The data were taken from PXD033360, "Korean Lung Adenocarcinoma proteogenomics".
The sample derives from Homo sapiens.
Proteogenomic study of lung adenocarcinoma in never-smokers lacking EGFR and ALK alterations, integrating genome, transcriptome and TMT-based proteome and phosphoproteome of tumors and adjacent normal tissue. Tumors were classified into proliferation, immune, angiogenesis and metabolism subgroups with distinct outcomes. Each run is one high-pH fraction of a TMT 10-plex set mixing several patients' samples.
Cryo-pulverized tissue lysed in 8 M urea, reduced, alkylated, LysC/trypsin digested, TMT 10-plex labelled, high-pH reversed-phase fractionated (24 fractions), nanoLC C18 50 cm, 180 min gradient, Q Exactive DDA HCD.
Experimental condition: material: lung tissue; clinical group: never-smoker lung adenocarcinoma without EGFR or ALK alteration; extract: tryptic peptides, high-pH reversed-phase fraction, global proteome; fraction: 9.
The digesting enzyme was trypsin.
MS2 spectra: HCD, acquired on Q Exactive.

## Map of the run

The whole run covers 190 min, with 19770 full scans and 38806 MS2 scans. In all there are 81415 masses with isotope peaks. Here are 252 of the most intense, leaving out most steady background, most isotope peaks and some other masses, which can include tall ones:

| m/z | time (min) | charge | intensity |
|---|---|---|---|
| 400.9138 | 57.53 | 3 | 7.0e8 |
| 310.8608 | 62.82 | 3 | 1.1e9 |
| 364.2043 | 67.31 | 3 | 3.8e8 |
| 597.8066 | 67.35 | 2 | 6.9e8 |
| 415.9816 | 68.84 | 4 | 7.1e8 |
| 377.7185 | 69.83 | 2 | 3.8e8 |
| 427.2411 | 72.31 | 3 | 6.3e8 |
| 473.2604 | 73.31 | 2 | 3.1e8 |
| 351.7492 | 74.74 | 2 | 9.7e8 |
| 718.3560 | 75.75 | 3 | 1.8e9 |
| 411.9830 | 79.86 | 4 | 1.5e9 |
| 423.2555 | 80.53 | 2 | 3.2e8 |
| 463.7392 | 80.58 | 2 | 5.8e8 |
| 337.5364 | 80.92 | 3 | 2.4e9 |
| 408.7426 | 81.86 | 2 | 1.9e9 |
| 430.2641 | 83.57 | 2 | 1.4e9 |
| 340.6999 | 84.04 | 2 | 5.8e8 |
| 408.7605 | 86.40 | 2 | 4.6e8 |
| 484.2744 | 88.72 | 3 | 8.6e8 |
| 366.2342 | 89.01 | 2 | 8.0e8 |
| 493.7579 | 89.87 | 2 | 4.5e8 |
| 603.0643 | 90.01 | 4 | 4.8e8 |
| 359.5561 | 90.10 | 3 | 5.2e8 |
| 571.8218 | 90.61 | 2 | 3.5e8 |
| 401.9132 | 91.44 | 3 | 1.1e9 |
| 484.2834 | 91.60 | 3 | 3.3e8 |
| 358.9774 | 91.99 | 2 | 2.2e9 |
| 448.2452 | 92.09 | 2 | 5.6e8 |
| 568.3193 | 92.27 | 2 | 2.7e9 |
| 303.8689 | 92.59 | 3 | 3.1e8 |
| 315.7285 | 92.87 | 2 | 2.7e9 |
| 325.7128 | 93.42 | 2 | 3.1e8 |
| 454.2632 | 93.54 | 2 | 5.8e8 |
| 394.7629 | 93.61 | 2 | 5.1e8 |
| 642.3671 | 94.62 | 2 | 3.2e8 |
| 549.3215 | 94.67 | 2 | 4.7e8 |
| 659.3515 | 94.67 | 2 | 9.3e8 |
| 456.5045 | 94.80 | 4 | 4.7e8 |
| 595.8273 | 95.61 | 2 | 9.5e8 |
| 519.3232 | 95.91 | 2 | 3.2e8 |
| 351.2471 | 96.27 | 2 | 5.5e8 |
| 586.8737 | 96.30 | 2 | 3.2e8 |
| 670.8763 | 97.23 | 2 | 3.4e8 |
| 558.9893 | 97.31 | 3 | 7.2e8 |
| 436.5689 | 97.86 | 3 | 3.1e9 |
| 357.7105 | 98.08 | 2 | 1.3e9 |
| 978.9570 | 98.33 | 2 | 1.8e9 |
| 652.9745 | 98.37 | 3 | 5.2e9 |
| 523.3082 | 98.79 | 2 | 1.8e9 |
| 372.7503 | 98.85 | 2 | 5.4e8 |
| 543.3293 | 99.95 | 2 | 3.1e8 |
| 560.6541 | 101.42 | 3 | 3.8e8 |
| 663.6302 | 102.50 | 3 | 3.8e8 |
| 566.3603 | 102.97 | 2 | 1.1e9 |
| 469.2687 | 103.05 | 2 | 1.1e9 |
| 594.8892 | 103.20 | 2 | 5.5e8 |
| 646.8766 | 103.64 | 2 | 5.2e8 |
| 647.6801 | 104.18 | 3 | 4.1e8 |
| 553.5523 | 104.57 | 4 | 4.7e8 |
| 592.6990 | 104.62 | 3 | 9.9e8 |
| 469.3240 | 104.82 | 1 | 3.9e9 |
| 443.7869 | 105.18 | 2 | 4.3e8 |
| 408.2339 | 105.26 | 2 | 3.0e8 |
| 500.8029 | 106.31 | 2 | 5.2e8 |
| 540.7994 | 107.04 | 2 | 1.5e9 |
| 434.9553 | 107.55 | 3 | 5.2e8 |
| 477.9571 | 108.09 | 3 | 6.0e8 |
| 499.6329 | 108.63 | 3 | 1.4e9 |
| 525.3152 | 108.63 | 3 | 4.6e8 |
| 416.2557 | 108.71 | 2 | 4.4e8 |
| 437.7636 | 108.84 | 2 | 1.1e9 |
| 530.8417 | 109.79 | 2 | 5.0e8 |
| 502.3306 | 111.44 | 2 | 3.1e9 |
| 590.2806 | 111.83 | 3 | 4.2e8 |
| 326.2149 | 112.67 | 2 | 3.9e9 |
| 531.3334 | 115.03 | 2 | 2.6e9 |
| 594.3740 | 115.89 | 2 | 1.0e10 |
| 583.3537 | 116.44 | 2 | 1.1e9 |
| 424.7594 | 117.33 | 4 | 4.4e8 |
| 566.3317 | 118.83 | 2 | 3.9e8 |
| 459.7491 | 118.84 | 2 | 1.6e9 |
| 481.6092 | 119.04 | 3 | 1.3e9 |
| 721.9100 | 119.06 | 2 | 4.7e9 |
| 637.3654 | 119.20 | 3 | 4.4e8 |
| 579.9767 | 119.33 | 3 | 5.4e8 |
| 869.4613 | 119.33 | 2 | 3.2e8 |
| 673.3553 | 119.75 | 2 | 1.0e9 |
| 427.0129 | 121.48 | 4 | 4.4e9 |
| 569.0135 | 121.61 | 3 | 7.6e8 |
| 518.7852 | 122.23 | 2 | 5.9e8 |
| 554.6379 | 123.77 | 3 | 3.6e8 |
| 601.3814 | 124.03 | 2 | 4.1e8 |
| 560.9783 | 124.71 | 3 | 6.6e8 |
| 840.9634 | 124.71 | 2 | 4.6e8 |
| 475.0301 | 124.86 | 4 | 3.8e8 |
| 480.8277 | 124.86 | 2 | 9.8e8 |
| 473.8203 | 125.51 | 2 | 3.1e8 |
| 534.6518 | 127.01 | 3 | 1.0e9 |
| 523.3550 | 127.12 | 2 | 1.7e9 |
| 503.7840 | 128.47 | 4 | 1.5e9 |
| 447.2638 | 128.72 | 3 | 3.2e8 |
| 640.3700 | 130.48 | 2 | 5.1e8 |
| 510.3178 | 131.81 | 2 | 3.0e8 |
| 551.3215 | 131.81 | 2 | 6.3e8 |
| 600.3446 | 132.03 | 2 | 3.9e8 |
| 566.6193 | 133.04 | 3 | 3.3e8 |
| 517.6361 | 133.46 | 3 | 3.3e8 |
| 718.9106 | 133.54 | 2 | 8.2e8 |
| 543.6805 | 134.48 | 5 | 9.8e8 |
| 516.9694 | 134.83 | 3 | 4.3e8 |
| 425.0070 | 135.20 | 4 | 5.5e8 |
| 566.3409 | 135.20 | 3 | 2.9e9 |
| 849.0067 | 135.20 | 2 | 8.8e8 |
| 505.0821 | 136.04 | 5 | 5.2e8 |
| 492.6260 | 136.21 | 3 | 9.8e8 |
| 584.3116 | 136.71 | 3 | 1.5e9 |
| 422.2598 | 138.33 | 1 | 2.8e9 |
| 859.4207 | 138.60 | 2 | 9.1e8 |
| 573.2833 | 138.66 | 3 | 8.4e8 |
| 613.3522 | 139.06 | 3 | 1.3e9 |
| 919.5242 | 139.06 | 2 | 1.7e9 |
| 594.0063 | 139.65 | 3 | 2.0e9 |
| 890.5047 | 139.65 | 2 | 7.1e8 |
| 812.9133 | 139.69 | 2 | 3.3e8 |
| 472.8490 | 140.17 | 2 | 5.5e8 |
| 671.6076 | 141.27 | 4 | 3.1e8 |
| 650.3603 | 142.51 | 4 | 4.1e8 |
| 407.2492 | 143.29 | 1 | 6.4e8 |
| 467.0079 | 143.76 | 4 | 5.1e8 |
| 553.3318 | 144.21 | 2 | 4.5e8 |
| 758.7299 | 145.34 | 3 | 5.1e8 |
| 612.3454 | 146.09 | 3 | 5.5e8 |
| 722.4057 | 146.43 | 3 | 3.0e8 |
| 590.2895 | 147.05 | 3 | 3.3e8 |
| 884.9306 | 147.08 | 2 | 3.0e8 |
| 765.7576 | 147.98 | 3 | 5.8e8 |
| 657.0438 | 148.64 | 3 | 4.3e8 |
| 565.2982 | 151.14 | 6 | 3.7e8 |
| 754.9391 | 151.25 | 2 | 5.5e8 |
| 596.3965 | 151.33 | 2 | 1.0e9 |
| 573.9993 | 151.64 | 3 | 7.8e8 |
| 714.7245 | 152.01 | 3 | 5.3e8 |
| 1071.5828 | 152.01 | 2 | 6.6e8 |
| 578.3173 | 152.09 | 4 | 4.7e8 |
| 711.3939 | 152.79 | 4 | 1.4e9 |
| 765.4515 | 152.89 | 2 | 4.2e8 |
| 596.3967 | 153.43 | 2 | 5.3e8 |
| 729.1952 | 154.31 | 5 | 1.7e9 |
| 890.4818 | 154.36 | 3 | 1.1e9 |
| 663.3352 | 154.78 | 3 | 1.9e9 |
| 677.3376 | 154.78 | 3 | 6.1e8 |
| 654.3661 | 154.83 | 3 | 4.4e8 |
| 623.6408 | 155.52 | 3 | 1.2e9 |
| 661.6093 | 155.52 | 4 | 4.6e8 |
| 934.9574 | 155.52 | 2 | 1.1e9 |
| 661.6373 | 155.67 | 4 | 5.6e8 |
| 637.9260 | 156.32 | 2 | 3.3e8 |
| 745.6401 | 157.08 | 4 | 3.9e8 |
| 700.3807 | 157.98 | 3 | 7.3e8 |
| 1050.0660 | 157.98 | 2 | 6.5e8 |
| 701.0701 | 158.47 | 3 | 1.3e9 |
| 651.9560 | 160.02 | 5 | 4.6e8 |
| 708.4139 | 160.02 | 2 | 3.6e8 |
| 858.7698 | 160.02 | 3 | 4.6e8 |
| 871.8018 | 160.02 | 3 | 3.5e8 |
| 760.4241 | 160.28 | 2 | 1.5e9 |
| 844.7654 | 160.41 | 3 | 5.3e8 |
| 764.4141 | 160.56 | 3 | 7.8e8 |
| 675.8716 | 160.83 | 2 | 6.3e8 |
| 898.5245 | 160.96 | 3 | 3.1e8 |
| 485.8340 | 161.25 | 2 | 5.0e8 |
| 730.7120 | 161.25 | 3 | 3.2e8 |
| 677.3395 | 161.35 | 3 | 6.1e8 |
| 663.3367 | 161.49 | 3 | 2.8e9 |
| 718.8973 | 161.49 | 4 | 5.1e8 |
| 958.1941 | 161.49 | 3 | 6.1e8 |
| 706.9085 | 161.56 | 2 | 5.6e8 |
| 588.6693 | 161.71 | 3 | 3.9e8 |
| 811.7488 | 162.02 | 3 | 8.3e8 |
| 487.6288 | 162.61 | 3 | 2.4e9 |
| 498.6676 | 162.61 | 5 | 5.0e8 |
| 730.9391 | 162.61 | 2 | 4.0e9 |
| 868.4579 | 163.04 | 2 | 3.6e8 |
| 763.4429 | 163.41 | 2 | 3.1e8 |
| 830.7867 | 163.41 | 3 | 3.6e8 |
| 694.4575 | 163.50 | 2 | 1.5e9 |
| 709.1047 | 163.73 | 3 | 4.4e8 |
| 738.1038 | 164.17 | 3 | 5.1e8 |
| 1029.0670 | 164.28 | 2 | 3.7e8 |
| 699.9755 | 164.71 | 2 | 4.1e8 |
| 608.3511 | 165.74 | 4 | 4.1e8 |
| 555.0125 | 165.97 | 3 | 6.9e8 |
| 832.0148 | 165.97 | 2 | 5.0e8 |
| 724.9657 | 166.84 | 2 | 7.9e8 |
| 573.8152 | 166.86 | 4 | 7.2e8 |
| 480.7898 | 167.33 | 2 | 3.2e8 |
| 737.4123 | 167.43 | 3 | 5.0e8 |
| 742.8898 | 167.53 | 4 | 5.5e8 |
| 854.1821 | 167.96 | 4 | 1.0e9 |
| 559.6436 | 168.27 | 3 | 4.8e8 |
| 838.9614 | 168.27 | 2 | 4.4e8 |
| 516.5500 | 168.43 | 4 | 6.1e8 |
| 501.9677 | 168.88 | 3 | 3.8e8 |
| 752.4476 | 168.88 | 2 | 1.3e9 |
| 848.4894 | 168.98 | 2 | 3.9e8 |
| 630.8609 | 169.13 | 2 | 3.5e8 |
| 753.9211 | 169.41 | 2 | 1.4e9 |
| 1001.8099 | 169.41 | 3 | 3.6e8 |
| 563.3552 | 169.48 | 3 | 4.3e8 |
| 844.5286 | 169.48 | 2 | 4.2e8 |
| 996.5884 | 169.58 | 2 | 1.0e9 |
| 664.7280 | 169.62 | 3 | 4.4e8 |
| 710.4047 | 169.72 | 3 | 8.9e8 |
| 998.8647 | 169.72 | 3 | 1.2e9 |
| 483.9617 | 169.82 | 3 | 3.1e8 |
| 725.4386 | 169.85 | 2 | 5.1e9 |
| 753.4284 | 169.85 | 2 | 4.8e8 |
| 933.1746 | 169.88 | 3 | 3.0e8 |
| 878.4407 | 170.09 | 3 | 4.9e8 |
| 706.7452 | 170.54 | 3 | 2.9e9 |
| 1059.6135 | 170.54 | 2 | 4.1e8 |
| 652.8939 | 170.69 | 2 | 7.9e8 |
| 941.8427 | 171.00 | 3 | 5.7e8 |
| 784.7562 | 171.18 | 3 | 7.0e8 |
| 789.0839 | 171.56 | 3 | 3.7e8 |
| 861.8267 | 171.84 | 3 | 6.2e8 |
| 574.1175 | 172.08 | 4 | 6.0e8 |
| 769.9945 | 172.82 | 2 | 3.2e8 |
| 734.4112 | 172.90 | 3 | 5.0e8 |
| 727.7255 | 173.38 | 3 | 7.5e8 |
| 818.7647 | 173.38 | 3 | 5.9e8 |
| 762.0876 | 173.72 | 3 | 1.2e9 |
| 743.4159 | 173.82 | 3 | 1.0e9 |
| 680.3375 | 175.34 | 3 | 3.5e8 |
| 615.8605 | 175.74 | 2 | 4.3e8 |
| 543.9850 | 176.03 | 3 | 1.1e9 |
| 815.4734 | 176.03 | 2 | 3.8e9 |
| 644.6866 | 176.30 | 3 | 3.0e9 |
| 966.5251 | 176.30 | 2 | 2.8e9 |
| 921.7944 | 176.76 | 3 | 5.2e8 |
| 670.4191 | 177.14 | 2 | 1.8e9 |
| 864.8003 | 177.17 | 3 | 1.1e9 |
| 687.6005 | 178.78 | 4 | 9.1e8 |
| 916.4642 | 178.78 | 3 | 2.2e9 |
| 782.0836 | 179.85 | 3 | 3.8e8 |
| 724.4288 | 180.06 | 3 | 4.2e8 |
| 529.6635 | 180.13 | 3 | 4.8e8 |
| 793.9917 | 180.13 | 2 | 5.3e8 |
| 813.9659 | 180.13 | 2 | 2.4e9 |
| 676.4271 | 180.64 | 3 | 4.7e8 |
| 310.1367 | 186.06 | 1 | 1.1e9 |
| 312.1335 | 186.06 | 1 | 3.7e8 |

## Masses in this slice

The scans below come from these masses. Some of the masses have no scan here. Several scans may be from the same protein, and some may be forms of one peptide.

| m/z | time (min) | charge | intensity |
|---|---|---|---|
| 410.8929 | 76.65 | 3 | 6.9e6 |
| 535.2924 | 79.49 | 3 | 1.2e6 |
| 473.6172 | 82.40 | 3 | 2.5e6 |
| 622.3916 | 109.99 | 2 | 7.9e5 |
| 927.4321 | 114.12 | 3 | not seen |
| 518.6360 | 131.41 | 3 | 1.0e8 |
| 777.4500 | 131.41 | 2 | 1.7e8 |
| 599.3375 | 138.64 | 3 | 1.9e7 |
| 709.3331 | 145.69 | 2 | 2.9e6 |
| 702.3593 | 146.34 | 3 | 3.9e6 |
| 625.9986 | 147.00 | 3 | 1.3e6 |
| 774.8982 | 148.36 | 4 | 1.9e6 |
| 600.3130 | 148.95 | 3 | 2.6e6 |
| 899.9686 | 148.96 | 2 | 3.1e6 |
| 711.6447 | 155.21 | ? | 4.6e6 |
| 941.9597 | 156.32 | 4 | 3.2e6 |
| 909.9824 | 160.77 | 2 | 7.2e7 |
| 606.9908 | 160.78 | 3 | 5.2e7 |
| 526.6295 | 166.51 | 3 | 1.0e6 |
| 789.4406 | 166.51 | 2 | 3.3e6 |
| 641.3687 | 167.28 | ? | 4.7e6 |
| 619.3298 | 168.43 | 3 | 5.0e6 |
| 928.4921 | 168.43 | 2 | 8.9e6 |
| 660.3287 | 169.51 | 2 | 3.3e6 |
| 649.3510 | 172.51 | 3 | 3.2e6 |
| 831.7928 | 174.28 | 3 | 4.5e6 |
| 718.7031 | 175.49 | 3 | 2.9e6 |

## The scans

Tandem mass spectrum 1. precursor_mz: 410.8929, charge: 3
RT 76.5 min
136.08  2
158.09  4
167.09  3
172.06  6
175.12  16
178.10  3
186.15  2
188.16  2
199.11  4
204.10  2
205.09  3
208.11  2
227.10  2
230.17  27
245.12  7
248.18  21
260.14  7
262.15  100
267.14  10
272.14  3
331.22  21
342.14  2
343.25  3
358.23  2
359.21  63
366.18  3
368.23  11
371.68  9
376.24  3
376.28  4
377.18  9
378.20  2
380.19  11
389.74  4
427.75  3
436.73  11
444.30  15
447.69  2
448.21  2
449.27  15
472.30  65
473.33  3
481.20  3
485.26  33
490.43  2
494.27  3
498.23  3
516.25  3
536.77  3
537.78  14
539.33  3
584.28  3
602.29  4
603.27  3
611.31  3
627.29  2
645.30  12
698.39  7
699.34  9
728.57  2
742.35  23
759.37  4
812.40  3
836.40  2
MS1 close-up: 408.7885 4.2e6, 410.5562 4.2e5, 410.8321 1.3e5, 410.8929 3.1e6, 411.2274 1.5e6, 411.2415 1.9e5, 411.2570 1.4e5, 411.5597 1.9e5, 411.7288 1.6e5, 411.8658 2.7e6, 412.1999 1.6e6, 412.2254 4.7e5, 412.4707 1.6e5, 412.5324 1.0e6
Rank 1: (tmt)-EIPERDSR
Posterior probability: 99%
Source protein: Mitogen-activated protein kinase kinase kinase 5 (MAP3K5, Q99683) (or a close relative)
Fragment assignments: y1 at 175.12, y2 at 262.15, y3 at 377.18, y4(2+) at 267.14, y6 at 759.37, y6(2+) at 380.19, y7(2+) at 436.73, b1 at 359.21, b2 at 472.30, b4 at 698.39, b5(2+) at 427.75, b6(2+) at 485.26, y1-NH3 at 158.09, y2-NH3 at 245.12, y4-NH3 at 516.25, y5-NH3 at 645.30, y6-NH3 at 742.35, y6-NH3(2+) at 371.68, a1 at 331.22, a2 at 444.30, internal PE-CO at 199.11, internal PE at 227.10, internal RD at 272.14, internal PERD at 498.23, tag ion at 230.17

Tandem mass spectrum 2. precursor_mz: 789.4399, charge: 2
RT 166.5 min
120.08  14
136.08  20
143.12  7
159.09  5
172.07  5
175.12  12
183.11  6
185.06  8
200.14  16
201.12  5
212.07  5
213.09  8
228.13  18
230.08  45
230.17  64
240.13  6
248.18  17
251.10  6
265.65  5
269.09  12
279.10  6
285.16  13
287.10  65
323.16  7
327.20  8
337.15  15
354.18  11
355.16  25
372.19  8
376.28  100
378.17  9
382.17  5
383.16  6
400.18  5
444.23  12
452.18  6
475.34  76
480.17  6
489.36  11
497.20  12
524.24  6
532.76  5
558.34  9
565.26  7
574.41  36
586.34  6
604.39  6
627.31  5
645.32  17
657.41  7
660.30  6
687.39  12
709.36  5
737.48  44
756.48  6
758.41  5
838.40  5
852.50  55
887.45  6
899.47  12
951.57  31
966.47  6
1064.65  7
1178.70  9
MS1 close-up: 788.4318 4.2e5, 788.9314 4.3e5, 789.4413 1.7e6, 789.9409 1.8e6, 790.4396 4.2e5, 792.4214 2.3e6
Rank 1: DNGINLVDYVVK(tmt)
Posterior probability: 99%
Source protein: Formin-1 (FMN1, Q68DA7)
Fragment assignments: y1 at 376.28, y2 at 475.34, y3 at 574.41, y4 at 737.48, y5 at 852.50, y6 at 951.57, y7 at 1064.65, y8 at 1178.70, b2 at 230.08, b3 at 287.10, b4 at 400.18, b6 at 627.31, b2-H2O at 212.07, b3-H2O at 269.09, b4-H2O at 382.17, b4-NH3 at 383.16, b5-NH3 at 497.20, a4 at 372.19, internal NG at 172.07, internal IN-CO at 200.14, internal IN at 228.13, internal DY-CO at 251.10, internal DY at 279.10, internal NGI at 285.16, internal NLV at 327.20, internal VDY at 378.17, imm(Y) at 136.08, tag ion at 230.17

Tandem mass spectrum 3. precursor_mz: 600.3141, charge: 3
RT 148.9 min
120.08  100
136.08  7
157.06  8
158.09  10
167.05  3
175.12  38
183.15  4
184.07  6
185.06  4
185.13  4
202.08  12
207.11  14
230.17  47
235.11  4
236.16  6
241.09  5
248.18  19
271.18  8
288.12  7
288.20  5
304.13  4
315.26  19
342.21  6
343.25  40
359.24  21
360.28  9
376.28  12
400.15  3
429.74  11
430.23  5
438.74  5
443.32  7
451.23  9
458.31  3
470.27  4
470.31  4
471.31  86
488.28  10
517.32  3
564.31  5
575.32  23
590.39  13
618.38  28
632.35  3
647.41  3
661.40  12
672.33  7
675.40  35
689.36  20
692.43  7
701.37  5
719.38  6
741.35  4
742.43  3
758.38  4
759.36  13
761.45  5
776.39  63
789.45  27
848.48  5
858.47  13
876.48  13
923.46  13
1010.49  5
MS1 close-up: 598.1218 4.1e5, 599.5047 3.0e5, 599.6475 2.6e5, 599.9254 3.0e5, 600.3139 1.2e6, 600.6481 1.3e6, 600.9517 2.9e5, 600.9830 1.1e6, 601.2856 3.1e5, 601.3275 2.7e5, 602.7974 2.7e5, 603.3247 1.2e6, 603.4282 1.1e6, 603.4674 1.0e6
Rank 1: (tmt)-IQFGNSFSNSEALR
Posterior probability: 99%
Source protein: Calcitonin gene-related peptide type 1 receptor (CALCRL, Q16602)
Fragment assignments: y1 at 175.12, y2 at 288.20, y3 at 359.24, y4 at 488.28, y5 at 575.32, y6 at 689.36, y7 at 776.39, y8 at 923.46, y9 at 1010.49, b1 at 343.25, b2 at 471.31, b3 at 618.38, b4 at 675.40, b5 at 789.45, b6 at 876.48, y1-NH3 at 158.09, y2-NH3 at 271.18, y3-NH3 at 342.21, y4-H2O at 470.27, y6-NH3 at 672.33, y7-H2O at 758.38, y7-NH3 at 759.36, b6-H2O at 858.47, a1 at 315.26, a2 at 443.32, a3 at 590.39, a4 at 647.41, a5 at 761.45, a6 at 848.48, internal NS-H2O at 184.07, internal AL at 185.13, internal NS at 202.08, internal SF-CO at 207.11, internal SF at 235.11, internal SEA at 288.12, imm(F) at 120.08, tag ion at 230.17

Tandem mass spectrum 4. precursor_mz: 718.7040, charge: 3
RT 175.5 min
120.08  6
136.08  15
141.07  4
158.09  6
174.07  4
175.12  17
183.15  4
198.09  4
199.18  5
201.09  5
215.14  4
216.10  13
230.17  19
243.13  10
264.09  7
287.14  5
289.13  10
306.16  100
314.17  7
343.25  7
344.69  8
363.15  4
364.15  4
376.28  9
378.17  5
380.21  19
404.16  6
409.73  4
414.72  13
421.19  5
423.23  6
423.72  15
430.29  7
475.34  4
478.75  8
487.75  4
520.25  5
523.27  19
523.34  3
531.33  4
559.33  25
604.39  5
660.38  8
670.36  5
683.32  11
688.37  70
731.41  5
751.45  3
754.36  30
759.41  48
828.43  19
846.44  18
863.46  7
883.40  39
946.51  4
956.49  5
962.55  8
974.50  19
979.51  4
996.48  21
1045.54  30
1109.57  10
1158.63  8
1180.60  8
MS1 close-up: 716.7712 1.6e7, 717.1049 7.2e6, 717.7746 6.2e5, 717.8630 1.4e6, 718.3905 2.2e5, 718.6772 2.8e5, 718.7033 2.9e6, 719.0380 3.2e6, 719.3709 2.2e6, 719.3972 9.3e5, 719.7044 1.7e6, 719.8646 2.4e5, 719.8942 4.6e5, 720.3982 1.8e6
Rank 1: (tmt)-LSEEASQALIEAYVDMR
Posterior probability: 99%
Source protein: DNA replication licensing factor MCM4 (MCM4, P33991)
Fragment assignments: y1 at 175.12, y2 at 306.16, y3 at 421.19, y4 at 520.25, y5 at 683.32, y6 at 754.36, y7 at 883.40, y8 at 996.48, y9 at 1109.57, y10 at 1180.60, b1 at 343.25, b2 at 430.29, b3 at 559.33, b4 at 688.37, b5 at 759.41, b6 at 846.44, b7 at 974.50, b8 at 1045.54, b9 at 1158.63, y1-NH3 at 158.09, y2-NH3 at 289.13, y3-NH3 at 404.16, b4-H2O at 670.36, b6-H2O at 828.43, b7-H2O at 956.49, a3 at 531.33, a4 at 660.38, a5 at 731.41, a7 at 946.51, internal SQ-H2O at 198.09, internal EA at 201.09, internal IE-CO at 215.14, internal SQ at 216.10, internal IE at 243.13, internal ASQ at 287.14, internal IEA at 314.17, internal EAY at 364.15, internal YVD at 378.17, imm(Y) at 136.08, tag ion at 230.17

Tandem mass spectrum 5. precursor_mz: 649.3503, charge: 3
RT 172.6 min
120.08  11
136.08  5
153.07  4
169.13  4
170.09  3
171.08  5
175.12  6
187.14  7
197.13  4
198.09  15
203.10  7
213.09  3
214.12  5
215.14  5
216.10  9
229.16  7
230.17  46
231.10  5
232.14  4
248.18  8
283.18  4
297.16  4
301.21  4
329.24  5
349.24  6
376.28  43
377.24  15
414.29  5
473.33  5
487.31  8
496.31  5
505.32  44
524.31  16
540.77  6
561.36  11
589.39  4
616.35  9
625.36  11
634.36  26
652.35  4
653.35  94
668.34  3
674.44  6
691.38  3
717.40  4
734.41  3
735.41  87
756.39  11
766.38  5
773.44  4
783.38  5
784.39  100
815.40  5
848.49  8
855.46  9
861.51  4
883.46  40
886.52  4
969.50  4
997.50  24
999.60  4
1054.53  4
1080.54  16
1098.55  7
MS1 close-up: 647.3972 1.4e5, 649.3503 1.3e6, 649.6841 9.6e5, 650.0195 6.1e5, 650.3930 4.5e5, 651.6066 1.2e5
Rank 1: (tmt)-FFEMVNTITEEK(tmt)
Posterior probability: 99%
Source protein: Mitogen-activated protein kinase kinase kinase 5 (MAP3K5, Q99683)
Fragment assignments: y1 at 376.28, y2 at 505.32, y3 at 634.36, y4 at 735.41, y5 at 848.49, b1 at 377.24, b2 at 524.31, b3 at 653.35, b4 at 784.39, b5 at 883.46, b6 at 997.50, b7 at 1098.55, y2-H2O at 487.31, y3-H2O at 616.35, y4-H2O at 717.40, b4-H2O at 766.38, b7-H2O at 1080.54, a1 at 349.24, a2 at 496.31, a3 at 625.36, a4 at 756.39, a5 at 855.46, internal TI-CO at 187.14, internal TI-H2O at 197.13, internal NT-H2O at 198.09, internal TE-CO at 203.10, internal TE-H2O at 213.09, internal VN at 214.12, internal TI at 215.14, internal NT at 216.10, internal TE at 231.10, imm(F) at 120.08, tag ion at 230.17

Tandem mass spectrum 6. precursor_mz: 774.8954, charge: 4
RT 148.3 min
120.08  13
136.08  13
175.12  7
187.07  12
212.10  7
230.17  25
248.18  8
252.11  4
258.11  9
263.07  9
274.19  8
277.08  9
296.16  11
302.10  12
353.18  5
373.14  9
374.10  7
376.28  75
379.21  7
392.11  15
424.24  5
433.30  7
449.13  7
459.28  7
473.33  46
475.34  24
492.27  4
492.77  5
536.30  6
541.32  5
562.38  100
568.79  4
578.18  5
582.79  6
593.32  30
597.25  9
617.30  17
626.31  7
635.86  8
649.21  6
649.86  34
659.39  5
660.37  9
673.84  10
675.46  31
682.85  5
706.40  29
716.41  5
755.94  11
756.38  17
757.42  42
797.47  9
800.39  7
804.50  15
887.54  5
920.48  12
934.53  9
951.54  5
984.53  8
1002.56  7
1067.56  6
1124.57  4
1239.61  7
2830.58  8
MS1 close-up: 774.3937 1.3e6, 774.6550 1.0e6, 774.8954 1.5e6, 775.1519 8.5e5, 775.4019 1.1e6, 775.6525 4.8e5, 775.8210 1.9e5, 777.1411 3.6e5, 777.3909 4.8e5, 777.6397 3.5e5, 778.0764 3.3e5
Rank 1: (tmt)-FN(deam)GGGHINHSIFWTNLSPNGGGEPK(tmt)
Posterior probability: 95%
Source protein: Superoxide dismutase [Mn], mitochondrial (SOD2, P04179)
Fragment assignments: y1 at 376.28, y2 at 473.33, y4 at 659.39, y5 at 716.41, y8 at 984.53, y8(2+) at 492.77, b2 at 492.27, b6 at 800.39, b9(2+) at 582.79, b10(2+) at 626.31, b11(2+) at 682.85, b12(2+) at 756.38, b10-H2O(2+) at 617.30, b11-H2O(2+) at 673.84, internal GGH at 252.11, imm(F) at 120.08, tag ion at 230.17

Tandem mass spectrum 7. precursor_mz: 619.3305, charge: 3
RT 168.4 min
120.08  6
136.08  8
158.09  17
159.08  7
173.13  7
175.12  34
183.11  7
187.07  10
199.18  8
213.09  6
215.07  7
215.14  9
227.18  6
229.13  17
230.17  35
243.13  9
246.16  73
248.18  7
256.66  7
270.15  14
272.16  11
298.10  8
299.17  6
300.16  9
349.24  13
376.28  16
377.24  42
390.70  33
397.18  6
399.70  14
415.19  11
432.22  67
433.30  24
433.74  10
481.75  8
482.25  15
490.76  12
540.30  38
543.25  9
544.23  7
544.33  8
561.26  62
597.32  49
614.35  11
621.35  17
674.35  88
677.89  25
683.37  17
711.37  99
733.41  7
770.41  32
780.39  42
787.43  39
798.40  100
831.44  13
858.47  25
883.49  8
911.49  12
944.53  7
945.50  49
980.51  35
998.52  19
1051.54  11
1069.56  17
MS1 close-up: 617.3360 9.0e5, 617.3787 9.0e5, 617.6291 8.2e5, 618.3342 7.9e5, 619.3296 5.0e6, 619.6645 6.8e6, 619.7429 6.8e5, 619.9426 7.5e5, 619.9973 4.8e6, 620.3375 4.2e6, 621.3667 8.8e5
Rank 1: (tmt)-FYGNSLSAILEGEAR
Posterior probability: 99%
Source protein: Oxysterol-binding protein-related protein 8 (OSBPL8, Q9BZF1)
Fragment assignments: y1 at 175.12, y2 at 246.16, y4 at 432.22, y5 at 561.26, y6 at 674.35, y7 at 787.43, y8 at 858.47, y9 at 945.50, b1 at 377.24, b2 at 540.30, b3 at 597.32, b4 at 711.37, b5 at 798.40, b6 at 911.49, b7 at 998.52, b8 at 1069.56, y1-NH3 at 158.09, y2-NH3 at 229.13, y4-NH3 at 415.19, y5-H2O at 543.25, y5-NH3 at 544.23, y7-NH3 at 770.41, b5-H2O at 780.39, b7-H2O at 980.51, b8-H2O at 1051.54, a1 at 349.24, a4 at 683.37, a6 at 883.49, internal SA at 159.08, internal EG at 187.07, internal IL-CO at 199.18, internal LE-CO at 215.14, internal IL at 227.18, internal LE at 243.13, internal LSA at 272.16, internal LEG at 300.16, imm(F) at 120.08, imm(Y) at 136.08, tag ion at 230.17

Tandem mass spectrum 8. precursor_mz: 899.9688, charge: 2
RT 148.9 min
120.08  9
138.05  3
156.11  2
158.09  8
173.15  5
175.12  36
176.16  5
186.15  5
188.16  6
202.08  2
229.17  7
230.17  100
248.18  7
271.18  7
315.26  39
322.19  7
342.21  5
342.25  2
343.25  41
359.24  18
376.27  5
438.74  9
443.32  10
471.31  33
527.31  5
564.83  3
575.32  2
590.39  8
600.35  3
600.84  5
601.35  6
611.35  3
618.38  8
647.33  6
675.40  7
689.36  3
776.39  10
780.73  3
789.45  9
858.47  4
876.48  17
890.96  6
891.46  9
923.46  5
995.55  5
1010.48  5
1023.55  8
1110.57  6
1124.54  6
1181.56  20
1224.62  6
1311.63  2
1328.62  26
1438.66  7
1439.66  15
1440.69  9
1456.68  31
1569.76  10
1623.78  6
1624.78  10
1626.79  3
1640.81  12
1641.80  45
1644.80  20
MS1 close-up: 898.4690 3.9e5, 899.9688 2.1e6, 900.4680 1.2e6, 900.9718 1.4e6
The same neutral mass as scan 3, at another charge and at about the same time. Shared peaks include that scan's b6, y1, y3, y5, y6, y7, y8 and y9.
Rank 1: (tmt)-IQFGNSFSNSEALR
Posterior probability: 99%
Source protein: Calcitonin gene-related peptide type 1 receptor (CALCRL, Q16602)
Fragment assignments: y1 at 175.12, y3 at 359.24, y5 at 575.32, y6 at 689.36, y7 at 776.39, y8 at 923.46, y9 at 1010.48, y10 at 1124.54, y11 at 1181.56, y12 at 1328.62, y13 at 1456.68, b1 at 343.25, b2 at 471.31, b3 at 618.38, b4 at 675.40, b5 at 789.45, b6 at 876.48, b7 at 1023.55, b8 at 1110.57, b9 at 1224.62, b11 at 1440.69, y1-NH3 at 158.09, y2-NH3 at 271.18, y3-NH3 at 342.21, y13-H2O at 1438.66, y13-NH3 at 1439.66, b3-NH3 at 601.35, b6-H2O at 858.47, a1 at 315.26, a2 at 443.32, a3 at 590.39, a7 at 995.55, precursor-H2O(2+) at 890.96, precursor-NH3(2+) at 891.46, internal NS at 202.08, imm(F) at 120.08, tag ion at 230.17

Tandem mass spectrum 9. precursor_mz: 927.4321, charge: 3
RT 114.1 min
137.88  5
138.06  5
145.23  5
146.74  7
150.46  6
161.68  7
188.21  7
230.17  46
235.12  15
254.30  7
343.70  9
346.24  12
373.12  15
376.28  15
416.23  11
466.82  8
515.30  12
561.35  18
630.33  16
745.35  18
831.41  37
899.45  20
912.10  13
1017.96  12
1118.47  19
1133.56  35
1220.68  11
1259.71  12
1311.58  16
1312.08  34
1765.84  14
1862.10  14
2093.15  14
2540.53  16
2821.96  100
Rank 1: unidentified

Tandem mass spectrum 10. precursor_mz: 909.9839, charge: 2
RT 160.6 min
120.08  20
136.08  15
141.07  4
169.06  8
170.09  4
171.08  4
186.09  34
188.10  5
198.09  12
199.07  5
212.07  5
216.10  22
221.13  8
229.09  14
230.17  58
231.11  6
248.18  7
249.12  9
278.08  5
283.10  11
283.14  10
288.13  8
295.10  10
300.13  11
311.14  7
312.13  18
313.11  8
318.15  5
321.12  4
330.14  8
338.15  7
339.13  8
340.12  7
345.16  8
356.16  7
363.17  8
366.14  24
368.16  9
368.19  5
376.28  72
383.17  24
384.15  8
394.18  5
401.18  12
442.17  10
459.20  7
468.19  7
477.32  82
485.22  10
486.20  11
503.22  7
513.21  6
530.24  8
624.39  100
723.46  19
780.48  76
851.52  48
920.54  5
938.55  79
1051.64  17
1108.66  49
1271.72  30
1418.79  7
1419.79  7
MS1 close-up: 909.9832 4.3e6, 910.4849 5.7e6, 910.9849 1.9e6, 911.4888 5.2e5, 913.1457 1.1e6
Rank 1: ANNTFYGLSAGVFTK(tmt)
Posterior probability: 99%
Source protein: Aldehyde dehydrogenase 1A1 (ALDH1A1, P00352)
Fragment assignments: y1 at 376.28, y2 at 477.32, y3 at 624.39, y4 at 723.46, y5 at 780.48, y6 at 851.52, y7 at 938.55, y8 at 1051.64, y9 at 1108.66, y10 at 1271.72, y11 at 1418.79, b2 at 186.09, b3 at 300.13, b4 at 401.18, y7-H2O at 920.54, b2-NH3 at 169.06, b3-NH3 at 283.10, b4-H2O at 383.17, b4-NH3 at 384.15, b5-H2O at 530.24, internal NT-CO at 188.10, internal NT-H2O at 198.09, internal NT at 216.10, internal TF-CO at 221.13, internal NN at 229.09, internal TF-H2O at 231.11, internal TF at 249.12, internal FY-CO at 283.14, internal FY at 311.14, internal NNT-H2O at 312.13, internal NNT at 330.14, internal NTF-H2O at 345.16, internal NTF at 363.17, internal FYG at 368.16, imm(F) at 120.08, imm(Y) at 136.08, tag ion at 230.17, y11 isotope at 1419.79

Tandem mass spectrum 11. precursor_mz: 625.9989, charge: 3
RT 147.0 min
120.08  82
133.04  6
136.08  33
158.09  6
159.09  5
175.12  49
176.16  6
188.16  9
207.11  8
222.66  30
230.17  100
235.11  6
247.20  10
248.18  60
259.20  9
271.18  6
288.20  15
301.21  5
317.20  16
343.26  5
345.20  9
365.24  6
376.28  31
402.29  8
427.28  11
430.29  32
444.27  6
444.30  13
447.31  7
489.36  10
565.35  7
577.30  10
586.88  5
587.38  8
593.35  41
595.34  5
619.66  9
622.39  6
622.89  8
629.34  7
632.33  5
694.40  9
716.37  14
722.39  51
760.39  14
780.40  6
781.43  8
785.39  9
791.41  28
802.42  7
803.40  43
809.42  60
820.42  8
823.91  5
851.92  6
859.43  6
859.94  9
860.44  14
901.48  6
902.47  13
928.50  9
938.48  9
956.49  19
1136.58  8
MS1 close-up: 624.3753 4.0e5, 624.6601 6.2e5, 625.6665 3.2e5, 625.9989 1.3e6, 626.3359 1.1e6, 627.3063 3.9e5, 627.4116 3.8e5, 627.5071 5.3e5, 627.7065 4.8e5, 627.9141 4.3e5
Rank 1: (tmt)-SLYESFVSSSDRLR via the M+1 peak
Posterior probability: 99%
Source protein: Negative elongation factor E (NELFE, P18615)
Fragment assignments: y1 at 175.12, y2 at 288.20, y3 at 444.30, y3(2+) at 222.66, y7 at 820.42, y10(2+) at 577.30, b1 at 317.20, b2 at 430.29, b3 at 593.35, b4 at 722.39, b5 at 809.42, b6 at 956.49, y1-NH3 at 158.09, y2-NH3 at 271.18, y3-NH3 at 427.28, y5-NH3 at 629.34, y6-NH3 at 716.37, y7-H2O at 802.42, y7-NH3 at 803.40, y8-H2O at 901.48, y8-NH3 at 902.47, y10-NH3 at 1136.58, b5-H2O at 791.41, b6-H2O at 938.48, b12-H2O(2+) at 785.39, a2 at 402.29, a3 at 565.35, a4 at 694.40, a5 at 781.43, a6 at 928.50, precursor-H2O(3+) at 619.66, internal SF-CO at 207.11, internal SF at 235.11, imm(F) at 120.08, imm(Y) at 136.08, tag ion at 230.17

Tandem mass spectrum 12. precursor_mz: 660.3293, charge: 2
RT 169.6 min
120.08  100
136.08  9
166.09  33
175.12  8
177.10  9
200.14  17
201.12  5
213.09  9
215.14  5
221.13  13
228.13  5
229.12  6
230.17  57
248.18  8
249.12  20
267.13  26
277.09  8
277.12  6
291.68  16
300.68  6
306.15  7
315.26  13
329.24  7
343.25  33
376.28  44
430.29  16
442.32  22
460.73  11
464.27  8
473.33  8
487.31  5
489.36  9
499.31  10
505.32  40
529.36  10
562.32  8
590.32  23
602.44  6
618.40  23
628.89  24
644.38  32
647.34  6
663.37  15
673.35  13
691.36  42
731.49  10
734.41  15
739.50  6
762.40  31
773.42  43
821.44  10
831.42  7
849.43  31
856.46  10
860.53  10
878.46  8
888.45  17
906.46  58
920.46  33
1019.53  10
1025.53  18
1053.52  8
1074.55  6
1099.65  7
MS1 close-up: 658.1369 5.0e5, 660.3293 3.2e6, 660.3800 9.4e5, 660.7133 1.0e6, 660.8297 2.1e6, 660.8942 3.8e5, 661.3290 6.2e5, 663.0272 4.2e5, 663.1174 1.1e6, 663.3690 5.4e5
Rank 1: (tmt)-LSC(cam)TASGFTF
Posterior probability: 99%
Source protein: Immunoglobulin heavy variable 3-49 (IGHV3-49, A0A0A0MS15)
Fragment assignments: y1 at 166.09, y2 at 267.13, b1 at 343.25, b2 at 430.29, b3 at 590.32, b4 at 691.36, b5 at 762.40, b6 at 849.43, b7 at 906.46, b8 at 1053.52, y2-H2O at 249.12, b4-H2O at 673.35, b6-H2O at 831.42, b7-H2O at 888.45, a1 at 315.26, a3 at 562.32, a4 at 663.37, a5 at 734.41, a6 at 821.44, a7 at 878.46, a8 at 1025.53, internal GFT at 306.15, imm(F) at 120.08, tag ion at 230.17

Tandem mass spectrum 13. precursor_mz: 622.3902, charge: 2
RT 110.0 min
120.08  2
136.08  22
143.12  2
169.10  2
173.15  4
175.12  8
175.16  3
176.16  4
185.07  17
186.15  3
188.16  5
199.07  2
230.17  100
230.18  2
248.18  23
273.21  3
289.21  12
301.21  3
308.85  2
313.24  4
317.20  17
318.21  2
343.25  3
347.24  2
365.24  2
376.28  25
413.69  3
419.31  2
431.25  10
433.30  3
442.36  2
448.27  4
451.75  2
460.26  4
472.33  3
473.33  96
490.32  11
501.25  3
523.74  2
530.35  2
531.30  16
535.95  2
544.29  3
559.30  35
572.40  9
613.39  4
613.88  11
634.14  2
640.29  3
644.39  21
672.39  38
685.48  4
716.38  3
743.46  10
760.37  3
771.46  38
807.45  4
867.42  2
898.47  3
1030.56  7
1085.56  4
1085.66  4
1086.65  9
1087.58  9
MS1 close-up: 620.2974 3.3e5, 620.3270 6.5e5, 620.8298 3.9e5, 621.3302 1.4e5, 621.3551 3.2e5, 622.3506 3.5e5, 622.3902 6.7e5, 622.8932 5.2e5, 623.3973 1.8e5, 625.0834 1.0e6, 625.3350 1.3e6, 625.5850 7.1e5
Rank 1: (tmt)-SNQLVPK(tmt)
Posterior probability: 99%
Source protein: Formin-1 (FMN1, Q68DA7)
Fragment assignments: y1 at 376.28, y2 at 473.33, y3 at 572.40, y4 at 685.48, b1 at 317.20, b2 at 431.25, b3 at 559.30, b4 at 672.39, b5 at 771.46, a1 at 289.21, a3 at 531.30, a5 at 743.46, precursor-H2O(2+) at 613.39, precursor-NH3(2+) at 613.88, tag ion at 230.17

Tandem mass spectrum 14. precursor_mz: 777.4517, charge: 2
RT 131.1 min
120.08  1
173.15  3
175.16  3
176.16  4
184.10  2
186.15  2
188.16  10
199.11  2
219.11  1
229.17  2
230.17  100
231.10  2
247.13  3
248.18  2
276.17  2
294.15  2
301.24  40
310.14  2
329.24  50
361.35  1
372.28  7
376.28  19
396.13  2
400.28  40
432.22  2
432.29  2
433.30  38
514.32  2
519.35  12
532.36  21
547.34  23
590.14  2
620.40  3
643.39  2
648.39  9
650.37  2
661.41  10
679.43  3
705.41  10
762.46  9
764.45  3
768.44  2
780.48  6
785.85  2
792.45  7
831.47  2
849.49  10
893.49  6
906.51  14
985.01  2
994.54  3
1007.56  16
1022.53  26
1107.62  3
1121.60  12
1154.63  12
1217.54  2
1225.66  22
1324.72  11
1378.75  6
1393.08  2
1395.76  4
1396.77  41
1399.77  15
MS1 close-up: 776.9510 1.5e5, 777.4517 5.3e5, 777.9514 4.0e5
Rank 1: (tmt)-VAFTGSTEVGK(tmt)
Posterior probability: 99%
Source protein: Aldehyde dehydrogenase 1A1 (ALDH1A1, P00352)
Fragment assignments: y1 at 376.28, y2 at 433.30, y3 at 532.36, y4 at 661.41, y5 at 762.46, y6 at 849.49, y7 at 906.51, y8 at 1007.56, y9 at 1154.63, y10 at 1225.66, b1 at 329.24, b2 at 400.28, b3 at 547.34, b4 at 648.39, b5 at 705.41, b6 at 792.45, b7 at 893.49, b8 at 1022.53, b9 at 1121.60, y4-H2O at 643.39, y6-H2O at 831.47, a1 at 301.24, a2 at 372.28, a3 at 519.35, a4 at 620.40, a6 at 764.45, a8 at 994.54, precursor-H2O(2+) at 768.44, internal AF at 219.11, internal TE at 231.10, imm(F) at 120.08, tag ion at 230.17

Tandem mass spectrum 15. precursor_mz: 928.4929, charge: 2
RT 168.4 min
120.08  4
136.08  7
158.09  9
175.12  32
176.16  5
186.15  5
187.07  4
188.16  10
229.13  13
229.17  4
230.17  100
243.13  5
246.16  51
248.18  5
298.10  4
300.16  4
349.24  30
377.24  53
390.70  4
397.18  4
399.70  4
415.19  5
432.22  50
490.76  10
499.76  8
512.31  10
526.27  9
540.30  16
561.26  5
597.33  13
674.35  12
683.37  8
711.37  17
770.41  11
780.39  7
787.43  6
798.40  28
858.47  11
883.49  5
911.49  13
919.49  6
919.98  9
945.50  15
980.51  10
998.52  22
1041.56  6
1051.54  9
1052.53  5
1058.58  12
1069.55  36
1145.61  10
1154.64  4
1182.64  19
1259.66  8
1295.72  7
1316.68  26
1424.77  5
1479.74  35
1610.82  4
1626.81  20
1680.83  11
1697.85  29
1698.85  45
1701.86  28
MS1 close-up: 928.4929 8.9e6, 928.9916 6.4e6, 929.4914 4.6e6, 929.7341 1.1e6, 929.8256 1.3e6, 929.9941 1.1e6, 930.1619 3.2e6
The same neutral mass as scan 7, in a different charge state and at about the same time. Recurring here: that scan's y1, y2, y4, y5, y6, y7, y8 and y9.
Rank 1: (tmt)-FYGNSLSAILEGEAR
Posterior probability: 99%
Source protein: Oxysterol-binding protein-related protein 8 (OSBPL8, Q9BZF1)
Fragment assignments: y1 at 175.12, y2 at 246.16, y4 at 432.22, y5 at 561.26, y6 at 674.35, y7 at 787.43, y8 at 858.47, y9 at 945.50, y10 at 1058.58, y11 at 1145.61, y12 at 1259.66, y13 at 1316.68, y14 at 1479.74, b1 at 377.24, b2 at 540.30, b3 at 597.33, b4 at 711.37, b5 at 798.40, b6 at 911.49, b7 at 998.52, b8 at 1069.55, b9 at 1182.64, b10 at 1295.72, b11 at 1424.77, b13 at 1610.82, y1-NH3 at 158.09, y2-NH3 at 229.13, y4-NH3 at 415.19, y7-NH3 at 770.41, y10-NH3 at 1041.56, b5-H2O at 780.39, b7-H2O at 980.51, b8-H2O at 1051.54, b8-NH3 at 1052.53, a1 at 349.24, a2 at 512.31, a4 at 683.37, a6 at 883.49, a9 at 1154.64, precursor-H2O(2+) at 919.49, precursor-NH3(2+) at 919.98, internal EG at 187.07, internal LE at 243.13, internal LEG at 300.16, imm(F) at 120.08, imm(Y) at 136.08, tag ion at 230.17

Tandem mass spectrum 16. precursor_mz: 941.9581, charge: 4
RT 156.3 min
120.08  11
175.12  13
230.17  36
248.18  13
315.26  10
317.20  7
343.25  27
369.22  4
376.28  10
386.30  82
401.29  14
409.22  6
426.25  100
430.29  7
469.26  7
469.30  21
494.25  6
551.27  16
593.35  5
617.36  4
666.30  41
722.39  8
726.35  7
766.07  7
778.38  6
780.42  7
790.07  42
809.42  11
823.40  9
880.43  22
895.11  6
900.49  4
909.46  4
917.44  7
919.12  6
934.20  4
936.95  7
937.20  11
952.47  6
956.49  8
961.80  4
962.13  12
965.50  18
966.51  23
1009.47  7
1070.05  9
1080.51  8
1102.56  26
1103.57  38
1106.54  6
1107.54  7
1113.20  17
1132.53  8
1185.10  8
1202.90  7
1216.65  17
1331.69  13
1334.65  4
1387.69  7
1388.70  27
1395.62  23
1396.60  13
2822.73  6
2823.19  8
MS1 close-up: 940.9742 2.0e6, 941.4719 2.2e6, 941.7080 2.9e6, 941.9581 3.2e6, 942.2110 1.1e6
Rank 1: (tmt)-SLYESFVSSSDRLRELGPDGEEAEGPGAGDGPPR via the M+2 peak
Posterior probability: 90%
Source protein: Negative elongation factor E (NELFE, P18615)
Fragment assignments: y1 at 175.12, y3 at 369.22, y4 at 426.25, y8 at 726.35, y9 at 823.40, y10 at 880.43, y11 at 1009.47, y12 at 1080.51, y15 at 1395.62, b1 at 317.20, b2 at 430.29, b3 at 593.35, b4 at 722.39, b5 at 809.42, b6 at 956.49, b19(3+) at 790.07, b22(3+) at 895.11, b24(3+) at 961.80, b30(3+) at 1113.20, y4-NH3 at 409.22, b17-NH3(2+) at 1070.05, precursor-H2O(4+) at 936.95, precursor-NH3(4+) at 937.20, imm(F) at 120.08, tag ion at 230.17, b24(3+) isotope at 962.13

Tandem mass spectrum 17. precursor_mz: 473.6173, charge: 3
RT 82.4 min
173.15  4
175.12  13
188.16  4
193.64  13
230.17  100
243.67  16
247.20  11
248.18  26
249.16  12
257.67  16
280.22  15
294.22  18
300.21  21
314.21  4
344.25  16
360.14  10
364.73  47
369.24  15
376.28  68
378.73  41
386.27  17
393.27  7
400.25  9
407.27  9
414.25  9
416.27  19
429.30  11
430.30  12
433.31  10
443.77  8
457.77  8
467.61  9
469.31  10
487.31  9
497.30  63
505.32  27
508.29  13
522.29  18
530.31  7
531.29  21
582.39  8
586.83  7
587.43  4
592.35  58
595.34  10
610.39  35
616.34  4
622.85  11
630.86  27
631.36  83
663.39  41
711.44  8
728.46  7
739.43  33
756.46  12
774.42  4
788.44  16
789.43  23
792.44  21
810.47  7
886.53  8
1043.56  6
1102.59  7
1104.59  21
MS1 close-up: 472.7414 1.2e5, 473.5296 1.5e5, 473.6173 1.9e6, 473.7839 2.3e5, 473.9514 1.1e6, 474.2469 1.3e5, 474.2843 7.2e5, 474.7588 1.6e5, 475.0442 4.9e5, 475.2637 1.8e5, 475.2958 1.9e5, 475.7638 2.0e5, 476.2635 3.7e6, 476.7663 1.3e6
Rank 1: (tmt)-RQLEASEK(tmt)
Posterior probability: 99%
Source protein: Formin-1 (FMN1, Q68DA7)
Fragment assignments: y1 at 376.28, y2 at 505.32, y3 at 592.35, y4 at 663.39, y5 at 792.44, b1 at 386.27, b1(2+) at 193.64, b2(2+) at 257.67, b3(2+) at 314.21, b4 at 756.46, b4(2+) at 378.73, b5(2+) at 414.25, b6(2+) at 457.77, b7 at 1043.56, b7(2+) at 522.29, y2-H2O at 487.31, y5-H2O at 774.42, y7-H2O(2+) at 508.29, b2-NH3 at 497.30, b2-NH3(2+) at 249.16, b3-NH3 at 610.39, b4-NH3 at 739.43, b5-NH3 at 810.47, a4 at 728.46, precursor-H2O(3+) at 467.61, tag ion at 230.17

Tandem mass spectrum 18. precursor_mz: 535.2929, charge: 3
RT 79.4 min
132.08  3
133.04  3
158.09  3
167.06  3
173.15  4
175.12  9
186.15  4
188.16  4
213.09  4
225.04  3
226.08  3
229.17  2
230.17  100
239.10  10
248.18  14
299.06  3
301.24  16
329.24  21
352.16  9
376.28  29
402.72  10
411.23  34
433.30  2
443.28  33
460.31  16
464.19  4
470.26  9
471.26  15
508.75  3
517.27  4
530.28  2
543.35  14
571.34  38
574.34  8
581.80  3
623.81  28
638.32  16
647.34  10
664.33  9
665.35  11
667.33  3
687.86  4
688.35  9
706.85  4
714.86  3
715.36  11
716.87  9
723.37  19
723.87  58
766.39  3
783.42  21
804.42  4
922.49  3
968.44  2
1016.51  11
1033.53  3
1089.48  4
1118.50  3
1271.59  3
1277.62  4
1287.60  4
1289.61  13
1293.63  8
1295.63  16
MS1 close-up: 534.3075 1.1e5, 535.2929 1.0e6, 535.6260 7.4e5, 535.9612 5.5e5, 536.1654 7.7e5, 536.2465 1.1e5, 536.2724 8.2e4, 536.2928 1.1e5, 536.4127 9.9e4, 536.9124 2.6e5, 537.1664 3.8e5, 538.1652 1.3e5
Rank 1: (tmt)-VNQPDREC(cam)K(tmt)
Posterior probability: 99%
Source protein: Ribosome biogenesis protein BMS1 homolog (BMS1, Q14692)
Fragment assignments: y1 at 376.28, y3 at 665.35, y4(2+) at 411.23, y6 at 1033.53, y6(2+) at 517.27, y8(2+) at 638.32, b1 at 329.24, b2 at 443.28, b3 at 571.34, b5 at 783.42, b6(2+) at 470.26, y3-H2O at 647.34, y4-NH3(2+) at 402.72, y6-NH3 at 1016.51, y6-NH3(2+) at 508.75, b5-NH3 at 766.39, b6-NH3 at 922.49, a1 at 301.24, a3 at 543.35, imm(C(cam)) at 133.04, tag ion at 230.17

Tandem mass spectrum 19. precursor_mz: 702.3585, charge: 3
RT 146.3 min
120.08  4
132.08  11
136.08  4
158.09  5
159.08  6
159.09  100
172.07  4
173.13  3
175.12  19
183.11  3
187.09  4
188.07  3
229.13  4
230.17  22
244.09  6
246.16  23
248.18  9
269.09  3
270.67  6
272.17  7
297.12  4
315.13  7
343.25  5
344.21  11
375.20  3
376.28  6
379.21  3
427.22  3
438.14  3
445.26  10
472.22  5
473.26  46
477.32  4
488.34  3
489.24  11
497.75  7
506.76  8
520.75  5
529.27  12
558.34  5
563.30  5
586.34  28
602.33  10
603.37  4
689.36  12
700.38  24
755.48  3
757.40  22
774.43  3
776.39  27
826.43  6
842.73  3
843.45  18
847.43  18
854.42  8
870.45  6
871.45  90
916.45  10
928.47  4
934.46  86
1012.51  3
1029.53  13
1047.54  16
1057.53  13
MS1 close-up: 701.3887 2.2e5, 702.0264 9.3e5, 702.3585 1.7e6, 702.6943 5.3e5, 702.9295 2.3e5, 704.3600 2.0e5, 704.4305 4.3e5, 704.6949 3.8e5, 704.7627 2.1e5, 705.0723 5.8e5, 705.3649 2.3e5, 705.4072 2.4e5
Rank 1: (tmt)-NEINGNWISASSINEAR via the M+1 peak
Posterior probability: 99%
Source protein: Programmed cell death protein 4 (PDCD4, Q53EL6)
Fragment assignments: y1 at 175.12, y2 at 246.16, y3 at 375.20, y4 at 489.24, y5 at 602.33, y6 at 689.36, y7 at 776.39, y8 at 847.43, y9 at 934.46, y10 at 1047.54, b1 at 344.21, b2 at 473.26, b3 at 586.34, b4 at 700.38, b5 at 757.40, b6 at 871.45, b7 at 1057.53, y1-NH3 at 158.09, y2-NH3 at 229.13, y4-NH3 at 472.22, y9-H2O at 916.45, y10-H2O at 1029.53, b6-NH3 at 854.42, a2 at 445.26, a3 at 558.34, a6 at 843.45, internal SA at 159.08, internal NG at 172.07, internal NE at 244.09, internal NEA-H2O at 297.12, internal NEA at 315.13, imm(W) at 159.09, tag ion at 230.17

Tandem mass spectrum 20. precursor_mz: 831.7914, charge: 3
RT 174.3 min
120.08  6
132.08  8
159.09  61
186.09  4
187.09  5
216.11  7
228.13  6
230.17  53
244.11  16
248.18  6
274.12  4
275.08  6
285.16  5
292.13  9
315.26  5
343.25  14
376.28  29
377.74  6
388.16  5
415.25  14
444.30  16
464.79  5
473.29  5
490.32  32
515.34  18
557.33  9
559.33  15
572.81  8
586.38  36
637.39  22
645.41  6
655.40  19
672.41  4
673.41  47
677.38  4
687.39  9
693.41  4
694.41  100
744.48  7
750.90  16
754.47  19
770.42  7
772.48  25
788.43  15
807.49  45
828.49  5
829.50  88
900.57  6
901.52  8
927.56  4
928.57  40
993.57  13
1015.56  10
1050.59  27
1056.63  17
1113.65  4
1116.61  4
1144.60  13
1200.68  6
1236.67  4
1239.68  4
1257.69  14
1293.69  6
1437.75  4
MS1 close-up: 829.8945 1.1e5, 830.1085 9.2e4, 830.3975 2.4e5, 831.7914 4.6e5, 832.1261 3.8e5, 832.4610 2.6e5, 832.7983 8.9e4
Rank 1: (tmt)-LTAASVGVQGSGWGWLGFNK(tmt)
Posterior probability: 99%
Source protein: Superoxide dismutase [Mn], mitochondrial (SOD2, P04179)
Fragment assignments: y1 at 376.28, y2 at 490.32, y3 at 637.39, y4 at 694.41, y5 at 807.49, y6 at 993.57, y7 at 1050.59, y8 at 1236.67, y9 at 1293.69, y11 at 1437.75, b1 at 343.25, b2 at 444.30, b3 at 515.34, b4 at 586.38, b5 at 673.41, b6 at 772.48, b7 at 829.50, b8 at 928.57, b9 at 1056.63, b10 at 1113.65, b11 at 1200.68, b12 at 1257.69, y2-NH3 at 473.29, y4-NH3 at 677.38, b5-H2O at 655.40, b6-H2O at 754.47, b12-H2O at 1239.68, a1 at 315.26, a5 at 645.41, a6 at 744.48, a8 at 900.57, internal QG at 186.09, internal GW-CO at 216.11, internal VQ at 228.13, internal GW at 244.11, internal GVQ at 285.16, internal GSGW at 388.16, imm(F) at 120.08, imm(W) at 159.09, tag ion at 230.17

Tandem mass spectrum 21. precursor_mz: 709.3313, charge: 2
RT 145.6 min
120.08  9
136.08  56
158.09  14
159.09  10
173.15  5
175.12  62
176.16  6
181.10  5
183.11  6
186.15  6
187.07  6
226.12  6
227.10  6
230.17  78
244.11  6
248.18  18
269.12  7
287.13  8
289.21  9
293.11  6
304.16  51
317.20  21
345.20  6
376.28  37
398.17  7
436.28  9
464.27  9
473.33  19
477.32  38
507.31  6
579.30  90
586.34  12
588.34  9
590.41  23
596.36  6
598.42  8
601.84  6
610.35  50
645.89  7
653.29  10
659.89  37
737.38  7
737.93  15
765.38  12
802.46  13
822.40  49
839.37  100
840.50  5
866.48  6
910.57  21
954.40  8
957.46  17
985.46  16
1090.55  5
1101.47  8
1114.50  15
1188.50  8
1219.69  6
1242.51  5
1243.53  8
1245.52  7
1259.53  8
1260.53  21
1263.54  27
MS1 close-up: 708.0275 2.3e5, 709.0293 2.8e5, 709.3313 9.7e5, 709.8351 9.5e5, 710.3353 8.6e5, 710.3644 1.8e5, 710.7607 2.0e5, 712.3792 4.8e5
Rank 1: (tmt)-SFDWGYEER
Posterior probability: 99%
Source protein: Negative elongation factor E (NELFE, P18615)
Fragment assignments: y1 at 175.12, y2 at 304.16, y5 at 653.29, y6 at 839.37, y7 at 954.40, y8 at 1101.47, b1 at 317.20, b2 at 464.27, b3 at 579.30, b4 at 765.38, b5 at 822.40, b6 at 985.46, b7 at 1114.50, y1-NH3 at 158.09, y2-NH3 at 287.13, a1 at 289.21, a2 at 436.28, a4 at 737.38, a6 at 957.46, internal WG at 244.11, internal YE at 293.11, imm(F) at 120.08, imm(Y) at 136.08, imm(W) at 159.09, tag ion at 230.17

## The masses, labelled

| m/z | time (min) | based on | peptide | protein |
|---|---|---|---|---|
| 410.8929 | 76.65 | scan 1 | (tmt)-EIPERDSR | MAP3K5 (or a close relative) |
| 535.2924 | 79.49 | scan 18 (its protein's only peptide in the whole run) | (tmt)-VNQPDREC(cam)K(tmt) | BMS1 (rests on one peptide) |
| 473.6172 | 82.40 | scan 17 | (tmt)-RQLEASEK(tmt) | FMN1 |
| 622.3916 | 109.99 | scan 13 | (tmt)-SNQLVPK(tmt) | FMN1 |
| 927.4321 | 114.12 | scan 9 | unknown | - |
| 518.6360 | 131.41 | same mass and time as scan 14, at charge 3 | (tmt)-VAFTGSTEVGK(tmt) | ALDH1A1 |
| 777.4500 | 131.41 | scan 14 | (tmt)-VAFTGSTEVGK(tmt) | ALDH1A1 |
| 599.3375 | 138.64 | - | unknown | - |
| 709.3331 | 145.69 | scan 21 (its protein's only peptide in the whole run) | (tmt)-SFDWGYEER | NELFE (rests on one peptide) |
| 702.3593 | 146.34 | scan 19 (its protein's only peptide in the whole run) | (tmt)-NEINGNWISASSINEAR via the M+1 peak | PDCD4 (rests on one peptide) |
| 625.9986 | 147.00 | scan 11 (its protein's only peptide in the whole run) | (tmt)-SLYESFVSSSDRLR via the M+1 peak | NELFE (rests on one peptide) |
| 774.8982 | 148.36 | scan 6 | (tmt)-FN(deam)GGGHINHSIFWTNLSPNGGGEPK(tmt) | SOD2 |
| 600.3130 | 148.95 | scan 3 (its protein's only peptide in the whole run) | (tmt)-IQFGNSFSNSEALR | CALCRL (rests on one peptide) |
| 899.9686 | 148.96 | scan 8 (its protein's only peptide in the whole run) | (tmt)-IQFGNSFSNSEALR | CALCRL (rests on one peptide) |
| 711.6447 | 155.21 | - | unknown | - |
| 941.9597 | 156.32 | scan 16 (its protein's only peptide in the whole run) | (tmt)-SLYESFVSSSDRLRELGPDGEEAEGPGAGDGPPR via the M+2 peak | NELFE (rests on one peptide) |
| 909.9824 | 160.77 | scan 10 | ANNTFYGLSAGVFTK(tmt) | ALDH1A1 |
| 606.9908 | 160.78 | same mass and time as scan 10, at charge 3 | ANNTFYGLSAGVFTK(tmt) | ALDH1A1 |
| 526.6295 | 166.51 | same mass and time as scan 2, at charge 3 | DNGINLVDYVVK(tmt) | FMN1 |
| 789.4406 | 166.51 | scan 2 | DNGINLVDYVVK(tmt) | FMN1 |
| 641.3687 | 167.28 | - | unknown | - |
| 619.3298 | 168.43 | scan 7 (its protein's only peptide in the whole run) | (tmt)-FYGNSLSAILEGEAR | OSBPL8 (rests on one peptide) |
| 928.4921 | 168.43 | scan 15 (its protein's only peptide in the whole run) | (tmt)-FYGNSLSAILEGEAR | OSBPL8 (rests on one peptide) |
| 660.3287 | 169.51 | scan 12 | (tmt)-LSC(cam)TASGFTF | IGHV3-49 |
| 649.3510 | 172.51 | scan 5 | (tmt)-FFEMVNTITEEK(tmt) | MAP3K5 |
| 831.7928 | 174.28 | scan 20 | (tmt)-LTAASVGVQGSGWGWLGFNK(tmt) | SOD2 |
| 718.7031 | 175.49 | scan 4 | (tmt)-LSEEASQALIEAYVDMR | MCM4 |

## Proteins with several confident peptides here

- Scans 1 and 5: 2 peptides of Mitogen-activated protein kinase kinase kinase 5 (MAP3K5, Q99683). These scans cover residues 646-657 and 710-717 of its 1374 residues. 1 of the peptides could also come from a close relative.
- Scans 2, 13 and 17: 3 peptides of Formin-1 (FMN1, Q68DA7). These scans cover residues 825-831, 1219-1230 and 1275-1282 of its 1419 residues.
- Scans 6 and 20: 2 peptides of Superoxide dismutase [Mn], mitochondrial (SOD2, P04179). These scans cover residues 90-114 and 135-154 of its 222 residues.
- Scans 10 and 14: 2 peptides of Aldehyde dehydrogenase 1A1 (ALDH1A1, P00352). These scans cover residues 242-252 and 421-435 of its 501 residues.
- Scans 11, 16 and 21: 3 peptides of Negative elongation factor E (NELFE, P18615). These scans cover residues 131-173 of its 380 residues.